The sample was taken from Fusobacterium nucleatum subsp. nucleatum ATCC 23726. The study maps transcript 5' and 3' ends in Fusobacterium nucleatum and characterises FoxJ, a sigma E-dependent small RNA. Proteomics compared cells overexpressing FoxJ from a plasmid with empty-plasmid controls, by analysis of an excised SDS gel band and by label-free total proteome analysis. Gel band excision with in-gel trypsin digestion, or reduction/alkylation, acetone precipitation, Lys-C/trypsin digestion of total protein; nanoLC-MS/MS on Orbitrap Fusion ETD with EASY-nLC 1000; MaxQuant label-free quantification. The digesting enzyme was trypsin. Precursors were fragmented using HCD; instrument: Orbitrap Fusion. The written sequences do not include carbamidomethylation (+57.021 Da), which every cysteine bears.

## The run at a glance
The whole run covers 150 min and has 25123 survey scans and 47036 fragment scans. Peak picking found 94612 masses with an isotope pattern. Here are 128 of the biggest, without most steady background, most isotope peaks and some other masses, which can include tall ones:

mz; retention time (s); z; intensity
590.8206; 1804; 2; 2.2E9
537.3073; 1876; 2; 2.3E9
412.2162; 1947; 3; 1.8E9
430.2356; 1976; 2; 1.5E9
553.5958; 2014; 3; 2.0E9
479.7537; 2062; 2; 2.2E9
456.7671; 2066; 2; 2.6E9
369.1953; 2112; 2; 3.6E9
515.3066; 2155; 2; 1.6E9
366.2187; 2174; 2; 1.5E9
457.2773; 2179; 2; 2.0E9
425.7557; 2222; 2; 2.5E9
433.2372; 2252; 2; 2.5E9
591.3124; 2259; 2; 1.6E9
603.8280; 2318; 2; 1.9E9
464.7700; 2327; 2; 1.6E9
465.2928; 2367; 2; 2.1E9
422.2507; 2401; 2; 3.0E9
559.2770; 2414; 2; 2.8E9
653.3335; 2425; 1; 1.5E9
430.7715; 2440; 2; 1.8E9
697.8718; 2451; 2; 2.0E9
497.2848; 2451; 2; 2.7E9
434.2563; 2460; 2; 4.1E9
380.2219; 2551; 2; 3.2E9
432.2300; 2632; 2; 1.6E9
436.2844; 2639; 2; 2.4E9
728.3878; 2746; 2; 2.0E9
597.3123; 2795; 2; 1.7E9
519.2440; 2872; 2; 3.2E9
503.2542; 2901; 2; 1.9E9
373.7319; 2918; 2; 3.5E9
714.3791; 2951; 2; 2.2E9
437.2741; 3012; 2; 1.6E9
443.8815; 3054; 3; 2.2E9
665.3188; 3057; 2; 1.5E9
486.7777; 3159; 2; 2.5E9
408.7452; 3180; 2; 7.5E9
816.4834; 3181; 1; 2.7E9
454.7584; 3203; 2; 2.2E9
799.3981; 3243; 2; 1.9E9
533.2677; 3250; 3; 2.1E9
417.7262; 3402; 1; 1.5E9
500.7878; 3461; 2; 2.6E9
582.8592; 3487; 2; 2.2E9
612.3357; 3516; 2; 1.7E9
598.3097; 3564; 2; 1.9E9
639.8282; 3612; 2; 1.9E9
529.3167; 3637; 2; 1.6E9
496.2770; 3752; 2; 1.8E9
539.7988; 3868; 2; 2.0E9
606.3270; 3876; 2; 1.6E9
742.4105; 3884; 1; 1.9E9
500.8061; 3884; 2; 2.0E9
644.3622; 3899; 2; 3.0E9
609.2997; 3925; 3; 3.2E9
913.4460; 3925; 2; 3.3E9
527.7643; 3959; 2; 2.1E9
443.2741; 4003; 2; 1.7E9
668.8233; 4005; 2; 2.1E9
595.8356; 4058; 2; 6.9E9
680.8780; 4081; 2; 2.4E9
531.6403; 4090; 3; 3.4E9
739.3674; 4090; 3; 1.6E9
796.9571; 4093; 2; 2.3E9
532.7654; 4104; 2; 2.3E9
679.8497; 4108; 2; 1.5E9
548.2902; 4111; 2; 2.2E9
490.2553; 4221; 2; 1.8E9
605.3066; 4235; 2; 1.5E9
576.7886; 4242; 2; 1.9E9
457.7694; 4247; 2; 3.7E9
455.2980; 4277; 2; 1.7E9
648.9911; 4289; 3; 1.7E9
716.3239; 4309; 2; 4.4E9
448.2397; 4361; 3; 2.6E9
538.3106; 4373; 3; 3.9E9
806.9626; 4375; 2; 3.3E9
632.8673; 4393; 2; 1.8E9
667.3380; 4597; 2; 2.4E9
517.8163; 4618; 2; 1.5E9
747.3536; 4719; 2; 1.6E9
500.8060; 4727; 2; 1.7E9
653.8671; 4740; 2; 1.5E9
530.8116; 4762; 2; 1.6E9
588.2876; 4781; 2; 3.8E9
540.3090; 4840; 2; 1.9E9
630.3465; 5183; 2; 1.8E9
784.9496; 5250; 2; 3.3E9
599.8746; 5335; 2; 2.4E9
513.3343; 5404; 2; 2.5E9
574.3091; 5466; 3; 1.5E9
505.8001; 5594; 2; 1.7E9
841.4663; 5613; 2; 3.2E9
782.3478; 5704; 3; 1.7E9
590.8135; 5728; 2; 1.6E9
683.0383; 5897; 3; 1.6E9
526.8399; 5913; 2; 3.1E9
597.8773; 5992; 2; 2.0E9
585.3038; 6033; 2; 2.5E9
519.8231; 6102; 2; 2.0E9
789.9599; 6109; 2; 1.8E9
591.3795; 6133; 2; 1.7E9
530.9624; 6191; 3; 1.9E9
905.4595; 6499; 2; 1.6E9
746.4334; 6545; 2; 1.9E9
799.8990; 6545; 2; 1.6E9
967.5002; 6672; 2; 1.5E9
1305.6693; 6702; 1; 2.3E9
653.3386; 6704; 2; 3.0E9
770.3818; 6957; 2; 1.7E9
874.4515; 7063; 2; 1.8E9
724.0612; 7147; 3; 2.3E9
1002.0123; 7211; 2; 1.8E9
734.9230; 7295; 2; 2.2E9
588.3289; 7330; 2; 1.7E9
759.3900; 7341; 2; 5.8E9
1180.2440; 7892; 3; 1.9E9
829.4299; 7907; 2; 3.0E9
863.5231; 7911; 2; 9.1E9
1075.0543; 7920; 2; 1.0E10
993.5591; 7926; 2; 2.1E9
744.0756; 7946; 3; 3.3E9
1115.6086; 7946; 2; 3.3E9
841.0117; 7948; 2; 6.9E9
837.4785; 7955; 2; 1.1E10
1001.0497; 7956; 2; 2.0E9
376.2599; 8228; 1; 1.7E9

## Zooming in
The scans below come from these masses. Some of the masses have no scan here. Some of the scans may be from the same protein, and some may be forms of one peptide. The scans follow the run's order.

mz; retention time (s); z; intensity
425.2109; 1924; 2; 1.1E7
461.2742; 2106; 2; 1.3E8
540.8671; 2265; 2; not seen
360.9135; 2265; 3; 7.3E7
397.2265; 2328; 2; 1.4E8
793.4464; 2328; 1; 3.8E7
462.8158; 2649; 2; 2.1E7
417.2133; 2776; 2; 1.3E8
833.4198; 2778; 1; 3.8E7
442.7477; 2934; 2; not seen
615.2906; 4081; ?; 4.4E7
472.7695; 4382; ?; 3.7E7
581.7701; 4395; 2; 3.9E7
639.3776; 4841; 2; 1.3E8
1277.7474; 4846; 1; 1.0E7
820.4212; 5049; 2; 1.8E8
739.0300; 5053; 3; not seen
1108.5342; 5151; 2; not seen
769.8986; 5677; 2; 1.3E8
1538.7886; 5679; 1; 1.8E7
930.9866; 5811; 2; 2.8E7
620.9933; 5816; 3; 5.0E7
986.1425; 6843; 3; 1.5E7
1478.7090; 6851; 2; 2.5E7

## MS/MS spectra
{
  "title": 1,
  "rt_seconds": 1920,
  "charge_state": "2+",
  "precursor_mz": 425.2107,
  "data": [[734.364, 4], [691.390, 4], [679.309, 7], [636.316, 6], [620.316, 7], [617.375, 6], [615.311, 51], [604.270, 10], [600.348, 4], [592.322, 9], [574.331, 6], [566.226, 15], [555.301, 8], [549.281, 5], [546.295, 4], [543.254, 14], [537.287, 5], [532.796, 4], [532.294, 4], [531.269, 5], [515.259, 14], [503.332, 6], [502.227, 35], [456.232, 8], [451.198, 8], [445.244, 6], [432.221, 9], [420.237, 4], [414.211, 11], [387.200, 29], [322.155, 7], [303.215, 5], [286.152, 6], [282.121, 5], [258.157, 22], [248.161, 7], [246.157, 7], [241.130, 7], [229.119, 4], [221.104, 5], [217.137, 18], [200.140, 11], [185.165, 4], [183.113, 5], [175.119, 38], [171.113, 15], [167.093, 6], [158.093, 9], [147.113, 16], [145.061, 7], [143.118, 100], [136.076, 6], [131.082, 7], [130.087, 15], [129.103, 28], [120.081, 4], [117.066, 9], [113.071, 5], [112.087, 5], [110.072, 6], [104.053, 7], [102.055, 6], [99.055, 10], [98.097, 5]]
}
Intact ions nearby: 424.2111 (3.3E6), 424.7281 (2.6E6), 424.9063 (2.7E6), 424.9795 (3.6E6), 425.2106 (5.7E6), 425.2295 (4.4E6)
Proposed peptide: AVIDEM[+15.9949]R, confident, 99%
Protein: Oxidoreductase, short chain dehydrogenase/reductase family protein (HMPREF0397_1946, D5RFG1)
Interpreted peaks: 102.055 [immonium E], 104.053 [immonium M], 112.087 [immonium R-NH3], 143.118 [a2], 158.093 [y1-NH3], 171.113 [b2], 175.119 [y1], 258.157 [y2-CH4SO], 322.155 [y2], 387.200 [y3-CH4SO], 451.198 [y3], 502.227 [y4-CH4SO], 566.226 [y4], 615.311 [y5-CH4SO], 679.309 [y5]

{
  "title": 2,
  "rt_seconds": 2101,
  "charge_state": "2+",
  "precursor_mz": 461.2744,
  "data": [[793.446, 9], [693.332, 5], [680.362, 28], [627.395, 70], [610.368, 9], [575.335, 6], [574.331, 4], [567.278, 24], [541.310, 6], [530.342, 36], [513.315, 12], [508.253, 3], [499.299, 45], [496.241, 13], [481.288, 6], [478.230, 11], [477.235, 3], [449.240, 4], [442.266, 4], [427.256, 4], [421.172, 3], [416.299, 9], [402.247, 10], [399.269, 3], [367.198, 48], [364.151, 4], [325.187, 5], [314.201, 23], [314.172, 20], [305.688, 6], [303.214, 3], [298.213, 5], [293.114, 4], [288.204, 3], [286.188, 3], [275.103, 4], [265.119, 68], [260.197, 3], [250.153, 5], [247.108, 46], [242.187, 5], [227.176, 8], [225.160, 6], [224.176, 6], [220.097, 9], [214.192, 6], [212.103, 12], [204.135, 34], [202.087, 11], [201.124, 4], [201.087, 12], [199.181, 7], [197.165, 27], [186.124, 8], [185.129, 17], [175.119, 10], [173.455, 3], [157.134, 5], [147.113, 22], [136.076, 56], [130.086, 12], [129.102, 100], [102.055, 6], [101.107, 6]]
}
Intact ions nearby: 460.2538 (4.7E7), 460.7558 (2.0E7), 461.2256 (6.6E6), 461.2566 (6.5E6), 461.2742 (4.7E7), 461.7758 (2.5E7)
Proposed peptide: KIIAEYGK, confident, 99%
Protein: Oxidoreductase, short chain dehydrogenase/reductase family protein (HMPREF0397_1946, D5RFG1)
Interpreted peaks: 101.107 [a1], 102.055 [immonium E], 129.102 [y1-H2O], 130.086 [y1-NH3], 136.076 [immonium Y], 147.113 [y1], 186.124 [y2-H2O], 204.135 [y2], 214.192 [a2], 224.176 [b2-H2O], 225.160 [b2-NH3], 242.187 [b2], 298.213 [int IIA], 314.172 [int IAE], 364.151 [int AEY], 367.198 [y3], 421.172 [int AEYG], 427.256 [int IIAE], 477.235 [int IAEY], 478.230 [y4-H2O], 496.241 [y4], 567.278 [y5], 680.362 [y6], 793.446 [y7]

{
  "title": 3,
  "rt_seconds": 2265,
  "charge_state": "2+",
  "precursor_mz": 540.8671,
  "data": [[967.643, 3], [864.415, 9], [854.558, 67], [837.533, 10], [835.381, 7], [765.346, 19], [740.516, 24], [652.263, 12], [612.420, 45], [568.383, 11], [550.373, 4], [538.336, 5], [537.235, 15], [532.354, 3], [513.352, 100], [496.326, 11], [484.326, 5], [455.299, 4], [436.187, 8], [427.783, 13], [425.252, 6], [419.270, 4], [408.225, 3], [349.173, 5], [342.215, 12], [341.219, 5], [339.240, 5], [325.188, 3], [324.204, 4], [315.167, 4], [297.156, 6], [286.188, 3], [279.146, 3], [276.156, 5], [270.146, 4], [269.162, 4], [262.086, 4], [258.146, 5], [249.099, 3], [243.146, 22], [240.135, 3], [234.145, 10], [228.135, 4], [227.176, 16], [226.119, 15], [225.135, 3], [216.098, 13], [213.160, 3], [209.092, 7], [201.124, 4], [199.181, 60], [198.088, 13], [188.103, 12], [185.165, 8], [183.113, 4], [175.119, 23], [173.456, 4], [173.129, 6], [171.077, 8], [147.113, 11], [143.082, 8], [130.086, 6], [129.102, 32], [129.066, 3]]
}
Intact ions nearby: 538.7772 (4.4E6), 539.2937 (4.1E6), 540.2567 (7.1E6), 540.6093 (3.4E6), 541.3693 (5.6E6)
Proposed peptide: LINKVPLKR, confident, 99%
Protein: Oxidoreductase, short chain dehydrogenase/reductase family protein (HMPREF0397_1946, D5RFG1)
Interpreted peaks: 175.119 [y1], 199.181 [a2], 227.176 [b2], 228.135 [int IN], 243.146 [int NK], 286.188 [y2-NH3], 339.240 [int PLK], 341.219 [b3], 342.215 [int NKV], 419.270 [y7-NH3²⁺], 427.783 [y7²⁺], 455.299 [int INKV], 484.326 [y8²⁺], 496.326 [y4-NH3], 513.352 [y4], 532.354 [prec-NH3²⁺], 550.373 [b5-H2O], 568.383 [b5], 612.420 [y5], 740.516 [y6], 837.533 [y7-NH3], 854.558 [y7], 967.643 [y8]
Another precursor seems to contribute: NTVLDTCEK, 2+, precursor 540.26. Ions: 147.113 [y1], 216.098 [b2], 276.156 [y2], 315.167 [b3], 436.187 [y3], 537.235 [y4], 652.263 [y5], 765.346 [y6], 864.415 [y7]

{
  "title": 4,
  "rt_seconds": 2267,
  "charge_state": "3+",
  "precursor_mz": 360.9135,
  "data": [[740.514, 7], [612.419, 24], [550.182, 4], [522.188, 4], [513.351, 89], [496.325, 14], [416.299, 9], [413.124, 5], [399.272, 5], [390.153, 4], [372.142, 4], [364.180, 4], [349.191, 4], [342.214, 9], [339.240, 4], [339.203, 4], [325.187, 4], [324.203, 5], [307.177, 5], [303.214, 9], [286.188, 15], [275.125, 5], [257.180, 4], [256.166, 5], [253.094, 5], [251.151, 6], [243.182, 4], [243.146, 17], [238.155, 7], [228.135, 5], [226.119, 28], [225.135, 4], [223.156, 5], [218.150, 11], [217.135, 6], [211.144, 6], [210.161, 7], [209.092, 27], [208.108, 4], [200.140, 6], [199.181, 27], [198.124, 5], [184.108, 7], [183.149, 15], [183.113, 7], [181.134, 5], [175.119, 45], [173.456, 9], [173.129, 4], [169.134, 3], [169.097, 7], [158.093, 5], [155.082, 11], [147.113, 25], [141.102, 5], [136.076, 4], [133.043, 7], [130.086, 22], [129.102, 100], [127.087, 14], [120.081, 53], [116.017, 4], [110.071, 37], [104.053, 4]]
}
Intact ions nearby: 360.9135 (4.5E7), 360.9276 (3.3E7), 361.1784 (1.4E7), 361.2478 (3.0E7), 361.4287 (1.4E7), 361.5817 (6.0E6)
The same neutral mass as scan 3, at another charge and at about the same time. Shared peaks include that scan's y1, y4, y5 and y6.
Proposed peptide: LINKVPLKR, confident, 99%
Protein: Oxidoreductase, short chain dehydrogenase/reductase family protein (HMPREF0397_1946, D5RFG1)
Interpreted peaks: 158.093 [y1-NH3], 175.119 [y1], 199.181 [a2], 200.140 [y3-NH3²⁺], 257.180 [y4²⁺], 286.188 [y2-NH3], 303.214 [y2], 339.240 [int PLK], 342.214 [int NKV], 399.272 [y3-NH3], 416.299 [y3], 496.325 [y4-NH3], 513.351 [y4], 612.419 [y5], 740.514 [y6]

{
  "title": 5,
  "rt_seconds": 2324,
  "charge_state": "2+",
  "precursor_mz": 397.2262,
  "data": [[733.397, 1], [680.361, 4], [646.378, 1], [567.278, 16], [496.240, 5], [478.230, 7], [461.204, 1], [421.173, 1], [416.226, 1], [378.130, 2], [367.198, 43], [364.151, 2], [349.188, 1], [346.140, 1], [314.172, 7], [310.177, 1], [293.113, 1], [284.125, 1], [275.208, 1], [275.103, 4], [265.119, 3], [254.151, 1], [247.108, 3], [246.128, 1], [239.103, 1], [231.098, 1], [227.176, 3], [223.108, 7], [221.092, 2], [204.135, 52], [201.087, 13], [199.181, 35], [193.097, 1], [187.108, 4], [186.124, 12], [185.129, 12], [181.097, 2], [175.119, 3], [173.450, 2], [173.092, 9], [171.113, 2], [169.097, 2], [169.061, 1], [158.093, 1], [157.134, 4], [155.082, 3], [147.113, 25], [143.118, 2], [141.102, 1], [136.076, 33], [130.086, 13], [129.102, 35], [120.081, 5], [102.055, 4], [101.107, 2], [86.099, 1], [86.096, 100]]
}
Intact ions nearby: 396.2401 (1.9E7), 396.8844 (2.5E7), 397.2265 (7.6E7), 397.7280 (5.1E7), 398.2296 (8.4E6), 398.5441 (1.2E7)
Against scan 2, this peptide measures about 128.10 Da lighter. The peaks in common include scan 2's y1, y2, y3, y4, y5 and y6.
Proposed peptide: IIAEYGK, confident, 99%
Protein: Oxidoreductase, short chain dehydrogenase/reductase family protein (HMPREF0397_1946, D5RFG1)
Interpreted peaks: 86.096 [immonium L/I], 101.107 [immonium K], 102.055 [immonium E], 129.102 [y1-H2O], 130.086 [y1-NH3], 136.076 [immonium Y], 147.113 [y1], 157.134 [int IA-CO], 173.092 [int AE-CO], 185.129 [int IA], 186.124 [y2-H2O], 187.108 [y2-NH3], 193.097 [int YG-CO], 199.181 [a2], 201.087 [int AE], 204.135 [y2], 221.092 [int YG], 227.176 [b2], 265.119 [int EY-CO], 275.103 [int EY-H2O], 293.113 [int EY], 314.172 [int IAE], 346.140 [int AEY-H2O], 349.188 [y3-H2O], 364.151 [int AEY], 367.198 [y3], 421.173 [int AEYG], 478.230 [y4-H2O], 496.240 [y4], 567.278 [y5], 680.361 [y6]

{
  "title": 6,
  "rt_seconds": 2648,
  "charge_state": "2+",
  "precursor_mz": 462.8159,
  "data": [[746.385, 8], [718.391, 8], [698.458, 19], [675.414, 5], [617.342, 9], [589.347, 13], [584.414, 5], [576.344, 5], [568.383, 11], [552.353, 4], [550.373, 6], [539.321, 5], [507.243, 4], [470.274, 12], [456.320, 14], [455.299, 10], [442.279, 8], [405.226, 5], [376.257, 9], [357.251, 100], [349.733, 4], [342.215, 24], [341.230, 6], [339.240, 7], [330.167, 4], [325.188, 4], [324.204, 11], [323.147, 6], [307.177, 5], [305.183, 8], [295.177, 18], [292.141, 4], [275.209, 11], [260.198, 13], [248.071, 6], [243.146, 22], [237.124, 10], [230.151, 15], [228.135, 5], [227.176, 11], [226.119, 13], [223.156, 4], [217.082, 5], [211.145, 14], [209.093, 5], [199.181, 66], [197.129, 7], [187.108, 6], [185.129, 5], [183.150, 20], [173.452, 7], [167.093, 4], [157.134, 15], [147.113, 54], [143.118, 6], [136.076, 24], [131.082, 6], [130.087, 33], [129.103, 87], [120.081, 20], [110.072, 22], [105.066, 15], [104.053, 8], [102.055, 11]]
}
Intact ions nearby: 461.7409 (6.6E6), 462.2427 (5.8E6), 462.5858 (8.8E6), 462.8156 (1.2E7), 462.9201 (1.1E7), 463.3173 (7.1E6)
Compared with scan 4, the neutral mass is about 156.10 Da lighter. Shifted by that mass: scan 4's y2 to 147.113 (y1 here), y3 to 260.198 (y2 here), y4 to 357.251 (y3 here), y5 to 456.320 (y4 here), y6 to 584.414 (y5 here).
Proposed peptide: LINKVPLK, confident, 99%
Protein: Oxidoreductase, short chain dehydrogenase/reductase family protein (HMPREF0397_1946, D5RFG1)
Interpreted peaks: 129.103 [y1-H2O], 130.087 [y1-NH3], 147.113 [y1], 199.181 [a2], 227.176 [b2], 260.198 [y2], 339.240 [y3-H2O], 342.215 [int NKV], 349.733 [y6²⁺], 357.251 [y3], 455.299 [int INKV], 456.320 [y4], 550.373 [b5-H2O], 568.383 [b5], 584.414 [y5], 698.458 [y6]
Another precursor seems to contribute: AIREFETYTKK, 3+, precursor 462.59. Ions: 185.129 [b2], 275.209 [y2], 341.230 [b3], 376.257 [y3], 470.274 [b4], 539.321 [y4], 617.342 [b5], 746.385 [b6]

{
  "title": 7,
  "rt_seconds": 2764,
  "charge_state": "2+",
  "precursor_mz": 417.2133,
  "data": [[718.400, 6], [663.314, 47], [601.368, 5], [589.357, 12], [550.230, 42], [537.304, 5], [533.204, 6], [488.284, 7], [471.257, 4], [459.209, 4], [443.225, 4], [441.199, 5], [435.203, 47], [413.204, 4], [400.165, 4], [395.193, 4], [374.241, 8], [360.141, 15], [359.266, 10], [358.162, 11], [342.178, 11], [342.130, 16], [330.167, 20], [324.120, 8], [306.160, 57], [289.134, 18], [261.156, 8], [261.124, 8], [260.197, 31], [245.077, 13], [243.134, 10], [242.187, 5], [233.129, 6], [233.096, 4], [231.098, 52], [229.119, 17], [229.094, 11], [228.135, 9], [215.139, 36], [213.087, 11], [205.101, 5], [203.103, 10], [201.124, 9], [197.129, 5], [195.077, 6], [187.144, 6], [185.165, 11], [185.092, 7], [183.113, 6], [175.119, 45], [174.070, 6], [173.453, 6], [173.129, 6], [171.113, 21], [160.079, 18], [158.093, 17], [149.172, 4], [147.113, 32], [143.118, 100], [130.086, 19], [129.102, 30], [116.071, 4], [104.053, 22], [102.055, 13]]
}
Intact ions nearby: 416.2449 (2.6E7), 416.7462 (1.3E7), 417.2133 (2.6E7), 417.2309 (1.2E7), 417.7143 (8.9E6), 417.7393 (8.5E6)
Relative to scan 1, the neutral mass is about 15.99 Da lighter. The peaks in common include that scan's b2 and y1. Shifted by that mass: scan 1's y2 to 306.160, y3 to 435.203, y4 to 550.230, y5 to 663.314.
Proposed peptide: AVIDEMR, confident, 98%
Protein: Oxidoreductase, short chain dehydrogenase/reductase family protein (HMPREF0397_1946, D5RFG1)
Interpreted peaks: 102.055 [immonium E], 104.053 [immonium M], 143.118 [a2], 158.093 [y1-NH3], 171.113 [b2], 175.119 [y1], 201.124 [int ID-CO], 229.119 [int ID], 245.077 [int DE], 289.134 [y2-NH3], 306.160 [y2], 358.162 [int IDE], 435.203 [y3], 533.204 [y4-NH3], 550.230 [y4], 663.314 [y5]

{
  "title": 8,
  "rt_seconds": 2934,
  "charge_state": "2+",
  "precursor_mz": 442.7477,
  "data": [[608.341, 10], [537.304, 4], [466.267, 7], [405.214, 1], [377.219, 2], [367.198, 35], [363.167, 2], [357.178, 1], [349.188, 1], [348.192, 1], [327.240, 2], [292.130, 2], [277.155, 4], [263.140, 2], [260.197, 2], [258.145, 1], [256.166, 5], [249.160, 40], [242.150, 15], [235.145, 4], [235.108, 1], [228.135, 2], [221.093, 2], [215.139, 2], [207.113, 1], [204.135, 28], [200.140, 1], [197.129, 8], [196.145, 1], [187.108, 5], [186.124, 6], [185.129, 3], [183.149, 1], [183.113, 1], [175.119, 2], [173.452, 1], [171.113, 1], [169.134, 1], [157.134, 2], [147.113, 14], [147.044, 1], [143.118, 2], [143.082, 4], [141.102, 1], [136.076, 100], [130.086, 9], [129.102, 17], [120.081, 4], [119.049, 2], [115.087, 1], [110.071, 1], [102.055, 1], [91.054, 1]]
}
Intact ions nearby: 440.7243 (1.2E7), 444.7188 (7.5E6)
Proposed peptide: YIAAVYGK, confident, 99%
Protein: Oxidoreductase, short chain dehydrogenase/reductase family protein (HMPREF0397_1946, D5RFG1)
Interpreted peaks: 115.087 [int AA-CO], 129.102 [y1-H2O], 130.086 [y1-NH3], 136.076 [immonium Y], 143.082 [int AA], 143.118 [int AV-CO], 147.113 [y1], 157.134 [int IA-CO], 171.113 [int AV], 185.129 [int IA], 186.124 [y2-H2O], 187.108 [y2-NH3], 204.135 [y2], 221.093 [int YG], 235.145 [int VY-CO], 242.150 [int AAV], 249.160 [a2], 256.166 [int IAA], 263.140 [int VY], 277.155 [b2], 348.192 [b3], 349.188 [y3-H2O], 367.198 [y3], 405.214 [int AAVY], 466.267 [y4], 537.304 [y5], 608.341 [y6]

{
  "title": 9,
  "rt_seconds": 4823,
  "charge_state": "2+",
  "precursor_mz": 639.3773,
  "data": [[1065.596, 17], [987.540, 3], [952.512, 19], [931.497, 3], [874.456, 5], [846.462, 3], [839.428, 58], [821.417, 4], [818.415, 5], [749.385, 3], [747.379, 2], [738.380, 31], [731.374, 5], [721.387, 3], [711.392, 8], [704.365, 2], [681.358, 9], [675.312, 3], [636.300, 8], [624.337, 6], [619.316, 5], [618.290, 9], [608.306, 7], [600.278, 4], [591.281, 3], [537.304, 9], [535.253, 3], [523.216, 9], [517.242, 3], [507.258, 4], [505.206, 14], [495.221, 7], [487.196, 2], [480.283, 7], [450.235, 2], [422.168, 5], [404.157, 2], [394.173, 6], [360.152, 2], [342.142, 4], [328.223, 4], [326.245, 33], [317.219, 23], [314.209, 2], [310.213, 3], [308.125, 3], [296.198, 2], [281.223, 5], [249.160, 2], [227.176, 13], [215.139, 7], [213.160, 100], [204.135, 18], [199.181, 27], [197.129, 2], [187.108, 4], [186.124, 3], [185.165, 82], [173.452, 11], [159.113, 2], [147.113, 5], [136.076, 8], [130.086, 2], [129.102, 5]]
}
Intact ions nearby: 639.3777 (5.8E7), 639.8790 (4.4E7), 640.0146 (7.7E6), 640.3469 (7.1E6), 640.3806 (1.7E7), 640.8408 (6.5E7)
Proposed peptide: VILITGGSGYLGK, confident, 99%
Protein: Oxidoreductase, short chain dehydrogenase/reductase family protein (HMPREF0397_1946, D5RFG1)
Interpreted peaks: 129.102 [y1-H2O], 130.086 [y1-NH3], 136.076 [immonium Y], 147.113 [y1], 185.165 [a2], 186.124 [y2-H2O], 187.108 [y2-NH3], 197.129 [int IT-H2O], 199.181 [int IL-CO], 204.135 [y2], 213.160 [b2], 215.139 [int IT], 227.176 [int IL], 308.125 [int SGY], 310.213 [int LIT-H2O], 317.219 [y3], 326.245 [b3], 328.223 [int LIT], 480.283 [y4], 537.304 [y5], 624.337 [y6], 681.358 [y7], 738.380 [y8], 821.417 [y9-H2O], 839.428 [y9], 952.512 [y10], 1065.596 [y11]

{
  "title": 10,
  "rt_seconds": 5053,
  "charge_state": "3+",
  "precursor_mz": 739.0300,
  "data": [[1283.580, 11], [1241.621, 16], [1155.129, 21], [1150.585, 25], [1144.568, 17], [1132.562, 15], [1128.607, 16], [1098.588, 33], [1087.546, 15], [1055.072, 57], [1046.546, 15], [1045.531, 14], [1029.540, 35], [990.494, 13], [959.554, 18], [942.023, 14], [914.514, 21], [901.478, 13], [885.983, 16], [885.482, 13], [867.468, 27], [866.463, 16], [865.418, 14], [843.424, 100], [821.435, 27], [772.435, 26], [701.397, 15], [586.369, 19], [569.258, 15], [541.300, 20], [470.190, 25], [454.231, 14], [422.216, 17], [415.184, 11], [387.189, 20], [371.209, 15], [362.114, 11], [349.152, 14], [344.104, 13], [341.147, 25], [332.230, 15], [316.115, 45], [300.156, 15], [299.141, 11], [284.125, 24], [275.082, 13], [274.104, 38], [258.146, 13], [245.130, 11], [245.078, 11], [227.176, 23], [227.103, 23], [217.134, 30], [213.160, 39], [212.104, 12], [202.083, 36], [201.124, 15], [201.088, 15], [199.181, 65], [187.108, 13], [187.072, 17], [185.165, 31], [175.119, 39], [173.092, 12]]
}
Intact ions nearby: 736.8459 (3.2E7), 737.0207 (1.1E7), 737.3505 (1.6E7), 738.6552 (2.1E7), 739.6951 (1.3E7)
Proposed peptide: EGIICNSISPGPFPNEEVQK, fairly confident, 90%
Protein: Oxidoreductase, short chain dehydrogenase/reductase family protein (HMPREF0397_1946, D5RFG1)
Interpreted peaks: 187.072 [b2], 258.146 [y2-NH3], 300.156 [b3], 422.216 [y7²⁺], 843.424 [y7], 990.494 [y8], 1087.546 [y9], 1144.568 [y10], 1241.621 [y11]

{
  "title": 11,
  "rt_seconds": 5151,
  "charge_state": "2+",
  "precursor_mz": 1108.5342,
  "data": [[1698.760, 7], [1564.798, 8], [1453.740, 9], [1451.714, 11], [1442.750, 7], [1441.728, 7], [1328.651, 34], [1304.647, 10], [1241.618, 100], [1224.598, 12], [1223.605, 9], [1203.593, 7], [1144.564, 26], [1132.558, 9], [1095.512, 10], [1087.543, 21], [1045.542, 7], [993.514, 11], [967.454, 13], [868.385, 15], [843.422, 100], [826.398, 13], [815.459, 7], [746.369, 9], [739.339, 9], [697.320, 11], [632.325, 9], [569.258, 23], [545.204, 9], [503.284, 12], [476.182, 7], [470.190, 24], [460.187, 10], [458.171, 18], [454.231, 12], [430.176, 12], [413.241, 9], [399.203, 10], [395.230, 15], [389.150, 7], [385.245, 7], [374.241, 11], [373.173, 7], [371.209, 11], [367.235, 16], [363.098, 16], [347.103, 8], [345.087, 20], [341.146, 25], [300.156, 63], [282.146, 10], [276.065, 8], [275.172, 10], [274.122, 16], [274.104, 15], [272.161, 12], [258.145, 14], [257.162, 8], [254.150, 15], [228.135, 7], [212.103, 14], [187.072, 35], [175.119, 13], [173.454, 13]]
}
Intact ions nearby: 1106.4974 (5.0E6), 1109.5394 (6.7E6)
Compared with scan 10, the neutral mass is about 0.99 Da heavier. Shared peaks include scan 10's b2, b3, y7, y9, y10 and y11.
Proposed peptide: EGIICN[+0.9840]SISPGPFPNEEVQK, leaning, 80%; or EGIICNSISPGPFPNEEVQK with an M+1 precursor, doubtful, 15%
A deamidated peptide is hard to tell from a heavier isotope of the unmodified one.
Protein: Oxidoreductase, short chain dehydrogenase/reductase family protein (HMPREF0397_1946, D5RFG1)
Interpreted peaks for the first candidate: 187.072 [b2], 212.103 [int PN], 228.135 [int VQ], 257.162 [y2-H2O], 258.145 [y2-NH3], 272.161 [a3], 274.122 [int IC], 275.172 [y2], 276.065 [int CN[+0.9840]], 282.146 [b3-H2O], 300.156 [b3], 341.146 [int PNE], 345.087 [int CN[+0.9840]S-H2O], 363.098 [int CN[+0.9840]S], 374.241 [y3], 385.245 [a4], 389.150 [int ICN[+0.9840]], 395.230 [b4-H2O], 399.203 [int PGPF], 413.241 [b4], 470.190 [int PNEE], 476.182 [int ICN[+0.9840]S], 503.284 [y4], 569.258 [int PNEEV], 632.325 [y5], 697.320 [int PNEEVQ], 746.369 [y6], 826.398 [y7-NH3], 843.422 [y7], 1087.543 [y9], 1144.564 [y10], 1223.605 [y11-H2O], 1224.598 [y11-NH3], 1241.618 [y11], 1328.651 [y12], 1441.728 [y13]

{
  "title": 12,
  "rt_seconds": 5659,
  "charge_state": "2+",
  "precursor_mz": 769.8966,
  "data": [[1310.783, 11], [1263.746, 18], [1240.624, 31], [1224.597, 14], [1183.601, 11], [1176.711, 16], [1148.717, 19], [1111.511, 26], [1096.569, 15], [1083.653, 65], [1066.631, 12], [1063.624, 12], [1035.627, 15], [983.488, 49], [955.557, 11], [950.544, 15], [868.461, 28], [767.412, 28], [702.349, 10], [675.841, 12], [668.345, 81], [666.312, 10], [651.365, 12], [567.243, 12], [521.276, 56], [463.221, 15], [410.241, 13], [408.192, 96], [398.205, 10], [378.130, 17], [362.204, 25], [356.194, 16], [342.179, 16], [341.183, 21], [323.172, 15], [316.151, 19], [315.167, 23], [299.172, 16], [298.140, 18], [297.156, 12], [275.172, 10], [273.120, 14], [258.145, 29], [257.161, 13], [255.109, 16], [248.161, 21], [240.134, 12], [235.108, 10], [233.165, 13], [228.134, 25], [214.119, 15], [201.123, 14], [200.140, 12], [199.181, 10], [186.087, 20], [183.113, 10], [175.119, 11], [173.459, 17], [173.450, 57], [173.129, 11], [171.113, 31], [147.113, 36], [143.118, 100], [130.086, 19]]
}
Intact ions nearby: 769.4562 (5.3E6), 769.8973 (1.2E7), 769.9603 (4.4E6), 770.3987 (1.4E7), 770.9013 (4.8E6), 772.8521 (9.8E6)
Proposed peptide: GIQGSIDTVFLCTK, confident, 99%
Protein: Oxidoreductase, short chain dehydrogenase/reductase family protein (HMPREF0397_1946, D5RFG1)
Interpreted peaks: 130.086 [y1-NH3], 143.118 [a2], 147.113 [y1], 171.113 [b2], 173.129 [int SI-CO], 183.113 [int SI-H2O], 186.087 [int QG], 201.123 [int SI], 240.134 [int GSI-H2O], 248.161 [y2], 255.109 [int QGS-H2O], 258.145 [int GSI], 273.120 [int QGS], 298.140 [int SID-H2O], 299.172 [b3], 316.151 [int SID], 356.194 [b4], 408.192 [y3], 463.221 [int DTVF], 521.276 [y4], 668.345 [y5], 675.841 [y12-H2O²⁺], 767.412 [y6], 868.461 [y7], 983.488 [y8], 1096.569 [y9], 1183.601 [y10], 1240.624 [y11]
Another precursor seems to contribute: GAVNLPLREILSQK, 2+, precursor 769.46. Ions: 228.134 [b3], 275.172 [y2], 342.179 [b4], 362.204 [y3], 950.544 [b9], 1063.624 [b10], 1083.653 [y9], 1176.711 [b11], 1263.746 [b12], 1310.783 [y11]

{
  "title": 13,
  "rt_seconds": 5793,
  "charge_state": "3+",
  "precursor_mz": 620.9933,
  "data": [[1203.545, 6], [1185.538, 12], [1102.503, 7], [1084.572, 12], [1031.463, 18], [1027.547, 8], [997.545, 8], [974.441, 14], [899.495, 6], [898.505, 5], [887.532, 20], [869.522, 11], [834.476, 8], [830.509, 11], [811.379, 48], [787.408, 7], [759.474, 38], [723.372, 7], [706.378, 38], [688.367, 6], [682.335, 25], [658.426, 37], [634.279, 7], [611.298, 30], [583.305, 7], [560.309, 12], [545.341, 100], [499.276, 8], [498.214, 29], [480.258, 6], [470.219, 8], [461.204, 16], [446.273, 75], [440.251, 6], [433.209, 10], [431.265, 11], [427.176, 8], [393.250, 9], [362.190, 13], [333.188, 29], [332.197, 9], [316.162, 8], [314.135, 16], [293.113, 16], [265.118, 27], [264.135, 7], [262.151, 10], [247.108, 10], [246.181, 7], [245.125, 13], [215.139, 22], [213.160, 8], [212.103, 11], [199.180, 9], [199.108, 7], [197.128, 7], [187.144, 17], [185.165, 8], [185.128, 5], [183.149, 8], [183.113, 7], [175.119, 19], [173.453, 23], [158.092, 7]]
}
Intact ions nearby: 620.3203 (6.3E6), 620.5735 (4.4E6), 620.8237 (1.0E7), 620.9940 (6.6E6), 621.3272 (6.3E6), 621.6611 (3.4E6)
Proposed peptide: AMSHALAEYGATLVLASR, confident, 99%
Protein: Oxidoreductase, short chain dehydrogenase/reductase family protein (HMPREF0397_1946, D5RFG1)
Interpreted peaks: 158.092 [y1-NH3], 175.119 [y1], 185.128 [int AL], 185.165 [int LV-CO], 187.144 [int TL-CO], 197.128 [int TL-H2O], 213.160 [int LV], 215.139 [int TL], 245.125 [y2-NH3], 262.151 [y2], 265.118 [int EY-CO], 293.113 [int EY], 316.162 [y3-NH3], 333.188 [y3], 427.176 [b4], 446.273 [y4], 470.219 [a5], 498.214 [b5], 545.341 [y5], 583.305 [a6], 611.298 [b6], 658.426 [y6], 682.335 [b7], 759.474 [y7], 811.379 [b8], 830.509 [y8], 869.522 [y9-H2O], 887.532 [y9], 974.441 [b9], 1031.463 [b10], 1102.503 [b11], 1185.538 [b12-H2O], 1203.545 [b12]

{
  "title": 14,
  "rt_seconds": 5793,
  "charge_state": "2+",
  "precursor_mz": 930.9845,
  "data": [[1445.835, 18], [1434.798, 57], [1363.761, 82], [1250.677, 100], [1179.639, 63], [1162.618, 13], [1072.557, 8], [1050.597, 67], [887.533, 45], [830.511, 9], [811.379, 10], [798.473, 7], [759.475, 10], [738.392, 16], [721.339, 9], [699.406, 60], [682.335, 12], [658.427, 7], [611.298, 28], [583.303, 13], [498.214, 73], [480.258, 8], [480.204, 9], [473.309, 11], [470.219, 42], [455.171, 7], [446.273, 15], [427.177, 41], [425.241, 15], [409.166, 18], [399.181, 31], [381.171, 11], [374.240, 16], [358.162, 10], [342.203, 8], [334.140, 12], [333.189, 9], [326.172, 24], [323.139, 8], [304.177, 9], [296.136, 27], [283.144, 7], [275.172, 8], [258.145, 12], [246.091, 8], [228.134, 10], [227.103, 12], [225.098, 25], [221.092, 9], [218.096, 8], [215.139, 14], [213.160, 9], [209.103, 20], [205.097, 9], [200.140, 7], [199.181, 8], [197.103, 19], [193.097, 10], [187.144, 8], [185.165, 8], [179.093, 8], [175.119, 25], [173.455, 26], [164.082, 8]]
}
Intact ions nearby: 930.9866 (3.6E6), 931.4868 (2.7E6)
Same neutral mass as scan 13, at another charge and at about the same time. Shared peaks include scan 13's b8, y1, y3, y4, y6, y7, y8 and y9.
Proposed peptide: AMSHALAEYGATLVLASR, confident, 99%
Protein: Oxidoreductase, short chain dehydrogenase/reductase family protein (HMPREF0397_1946, D5RFG1)
Interpreted peaks: 175.119 [y1], 185.165 [int LV-CO], 187.144 [int TL-CO], 197.103 [int SH-CO], 209.103 [int HA], 213.160 [int LV], 215.139 [int TL], 225.098 [int SH], 296.136 [int SHA], 333.189 [y3], 399.181 [a4], 409.166 [b4-H2O], 427.177 [b4], 446.273 [y4], 470.219 [a5], 480.204 [b5-H2O], 498.214 [b5], 583.303 [a6], 611.298 [b6], 658.427 [y6], 682.335 [b7], 759.475 [y7], 811.379 [b8], 830.511 [y8], 887.533 [y9], 1050.597 [y10], 1162.618 [y11-NH3], 1179.639 [y11], 1250.677 [y12], 1363.761 [y13], 1434.798 [y14]
Another precursor seems to contribute: GYFGEFGGSYVPEVVQK, 2+, precursor 931.95. Ions: 221.092 [b2], 275.172 [y2], 374.240 [y3], 473.309 [y4], 699.406 [y6], 798.473 [y7]

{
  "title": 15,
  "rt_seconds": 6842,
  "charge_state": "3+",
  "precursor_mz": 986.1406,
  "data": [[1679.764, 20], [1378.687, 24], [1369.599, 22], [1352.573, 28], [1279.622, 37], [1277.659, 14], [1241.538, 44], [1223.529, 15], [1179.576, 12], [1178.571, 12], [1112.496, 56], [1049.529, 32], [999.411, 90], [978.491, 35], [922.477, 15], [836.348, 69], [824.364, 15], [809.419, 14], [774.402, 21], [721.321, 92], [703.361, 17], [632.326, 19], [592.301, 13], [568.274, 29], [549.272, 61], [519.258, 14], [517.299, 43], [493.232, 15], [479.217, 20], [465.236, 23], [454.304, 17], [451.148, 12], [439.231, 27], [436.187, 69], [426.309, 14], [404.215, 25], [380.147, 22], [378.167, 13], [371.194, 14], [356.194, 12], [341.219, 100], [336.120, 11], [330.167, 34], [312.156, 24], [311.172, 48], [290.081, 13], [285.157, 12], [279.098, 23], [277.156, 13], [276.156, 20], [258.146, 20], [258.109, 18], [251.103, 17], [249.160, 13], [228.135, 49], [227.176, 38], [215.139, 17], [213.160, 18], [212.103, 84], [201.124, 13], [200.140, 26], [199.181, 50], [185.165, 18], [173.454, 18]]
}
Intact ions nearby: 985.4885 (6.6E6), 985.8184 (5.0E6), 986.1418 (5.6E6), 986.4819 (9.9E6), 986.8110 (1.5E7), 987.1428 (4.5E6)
Proposed peptide: IINISSMYGINAPNVQELYDGDLCEK, confident, 99%
Protein: Oxidoreductase, short chain dehydrogenase/reductase family protein (HMPREF0397_1946, D5RFG1)
Interpreted peaks: 199.181 [a2], 200.140 [int IN-CO], 201.124 [int IS], 212.103 [int PN], 227.176 [b2], 228.135 [int IN], 249.160 [int LY-CO], 251.103 [int YD-CO], 258.109 [int QE], 258.146 [y2-H2O], 276.156 [y2], 277.156 [int LY], 279.098 [int YD], 285.157 [int GIN], 290.081 [int CE], 311.172 [int PNV], 336.120 [int YDG], 341.219 [b3], 356.194 [int GINA], 371.194 [int QEL], 426.309 [a4], 436.187 [y3], 439.231 [int PNVQ], 451.148 [int YDGD], 454.304 [b4], 549.272 [y4], 568.274 [int PNVQE], 721.321 [y6], 836.348 [y7], 922.477 [b8], 999.411 [y8], 1112.496 [y9], 1223.529 [y10-H2O], 1241.538 [y10], 1277.659 [b12], 1352.573 [y11-NH3], 1369.599 [y11], 1679.764 [y14]

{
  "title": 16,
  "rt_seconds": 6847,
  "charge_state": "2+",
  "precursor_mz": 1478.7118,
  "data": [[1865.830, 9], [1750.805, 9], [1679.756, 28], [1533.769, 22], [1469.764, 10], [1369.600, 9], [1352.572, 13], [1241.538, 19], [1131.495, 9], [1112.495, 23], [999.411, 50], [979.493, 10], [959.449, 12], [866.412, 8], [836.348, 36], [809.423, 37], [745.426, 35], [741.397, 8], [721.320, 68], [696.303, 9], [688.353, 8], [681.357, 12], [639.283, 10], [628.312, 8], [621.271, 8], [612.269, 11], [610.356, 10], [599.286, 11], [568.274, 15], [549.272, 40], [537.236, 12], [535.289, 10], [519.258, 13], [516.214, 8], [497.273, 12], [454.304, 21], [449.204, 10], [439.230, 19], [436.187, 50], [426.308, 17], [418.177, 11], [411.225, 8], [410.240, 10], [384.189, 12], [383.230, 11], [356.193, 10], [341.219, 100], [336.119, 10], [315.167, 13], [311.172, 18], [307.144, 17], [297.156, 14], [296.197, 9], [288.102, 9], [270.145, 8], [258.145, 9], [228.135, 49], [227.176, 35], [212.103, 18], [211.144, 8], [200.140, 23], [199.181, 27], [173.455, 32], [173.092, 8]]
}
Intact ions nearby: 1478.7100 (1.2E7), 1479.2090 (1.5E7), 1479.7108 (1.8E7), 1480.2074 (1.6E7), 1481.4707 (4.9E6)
The same neutral mass as scan 15, in a different charge state and at about the same time. Shared peaks include that scan's y4, y6, y7, y8, y9, y10, y11 and y14.
Proposed peptide: IINISSMYGINAPNVQELYDGDLCEK, confident, 99%
Protein: Oxidoreductase, short chain dehydrogenase/reductase family protein (HMPREF0397_1946, D5RFG1)
Interpreted peaks: 199.181 [a2], 200.140 [int IN-CO], 212.103 [int PN], 227.176 [b2], 228.135 [int IN], 258.145 [y2-H2O], 297.156 [int NIS-H2O], 311.172 [int PNV], 315.167 [int NIS], 336.119 [int YDG], 341.219 [b3], 356.193 [int GINA], 418.177 [y3-H2O], 426.308 [a4], 436.187 [y3], 439.230 [int PNVQ], 449.204 [int LYDG], 454.304 [b4], 549.272 [y4], 568.274 [int PNVQE], 610.356 [b6-H2O], 681.357 [int PNVQEL], 721.320 [y6], 741.397 [b7-H2O], 836.348 [y7], 979.493 [b9], 999.411 [y8], 1112.495 [y9], 1241.538 [y10], 1352.572 [y11-NH3], 1369.600 [y11], 1679.756 [y14], 1750.805 [y15]

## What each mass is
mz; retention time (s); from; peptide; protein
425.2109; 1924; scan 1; AVIDEM[+15.9949]R; Oxidoreductase, short chain dehydrogenase/reductase family protein (D5RFG1)
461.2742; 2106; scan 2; KIIAEYGK; Oxidoreductase, short chain dehydrogenase/reductase family protein (D5RFG1)
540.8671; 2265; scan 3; LINKVPLKR; Oxidoreductase, short chain dehydrogenase/reductase family protein (D5RFG1)
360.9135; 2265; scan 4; LINKVPLKR; Oxidoreductase, short chain dehydrogenase/reductase family protein (D5RFG1)
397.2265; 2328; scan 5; IIAEYGK; Oxidoreductase, short chain dehydrogenase/reductase family protein (D5RFG1)
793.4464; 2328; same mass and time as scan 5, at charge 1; IIAEYGK; Oxidoreductase, short chain dehydrogenase/reductase family protein (D5RFG1)
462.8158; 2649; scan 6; LINKVPLK; Oxidoreductase, short chain dehydrogenase/reductase family protein (D5RFG1)
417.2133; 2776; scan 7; AVIDEMR; Oxidoreductase, short chain dehydrogenase/reductase family protein (D5RFG1)
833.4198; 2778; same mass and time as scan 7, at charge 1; AVIDEMR; Oxidoreductase, short chain dehydrogenase/reductase family protein (D5RFG1)
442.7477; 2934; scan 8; YIAAVYGK; Oxidoreductase, short chain dehydrogenase/reductase family protein (D5RFG1)
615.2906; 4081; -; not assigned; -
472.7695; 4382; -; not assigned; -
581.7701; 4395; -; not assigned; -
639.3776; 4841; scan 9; VILITGGSGYLGK; Oxidoreductase, short chain dehydrogenase/reductase family protein (D5RFG1)
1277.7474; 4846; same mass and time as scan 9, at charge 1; VILITGGSGYLGK; Oxidoreductase, short chain dehydrogenase/reductase family protein (D5RFG1)
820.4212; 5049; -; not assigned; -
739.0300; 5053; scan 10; EGIICNSISPGPFPNEEVQK; Oxidoreductase, short chain dehydrogenase/reductase family protein (D5RFG1)
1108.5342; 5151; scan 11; EGIICN[+0.9840]SISPGPFPNEEVQK (uncertain); Oxidoreductase, short chain dehydrogenase/reductase family protein (D5RFG1)
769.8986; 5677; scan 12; GIQGSIDTVFLCTK; Oxidoreductase, short chain dehydrogenase/reductase family protein (D5RFG1)
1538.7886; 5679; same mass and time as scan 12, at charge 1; GIQGSIDTVFLCTK; Oxidoreductase, short chain dehydrogenase/reductase family protein (D5RFG1)
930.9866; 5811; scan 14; AMSHALAEYGATLVLASR; Oxidoreductase, short chain dehydrogenase/reductase family protein (D5RFG1)
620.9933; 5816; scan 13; AMSHALAEYGATLVLASR; Oxidoreductase, short chain dehydrogenase/reductase family protein (D5RFG1)
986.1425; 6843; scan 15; IINISSMYGINAPNVQELYDGDLCEK; Oxidoreductase, short chain dehydrogenase/reductase family protein (D5RFG1)
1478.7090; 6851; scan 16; IINISSMYGINAPNVQELYDGDLCEK; Oxidoreductase, short chain dehydrogenase/reductase family protein (D5RFG1)

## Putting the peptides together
- Scans 1, 2, 3, 4, 5, 6, 7, 8, 9, 10, 11, 12, 13, 14, 15 and 16: 11 peptides of Oxidoreductase, short chain dehydrogenase/reductase family protein (HMPREF0397_1946, D5RFG1). These scans cover residues 16-46, 85-92, 119-139, 146-171, 191-218 and 226-234 of its 270 residues.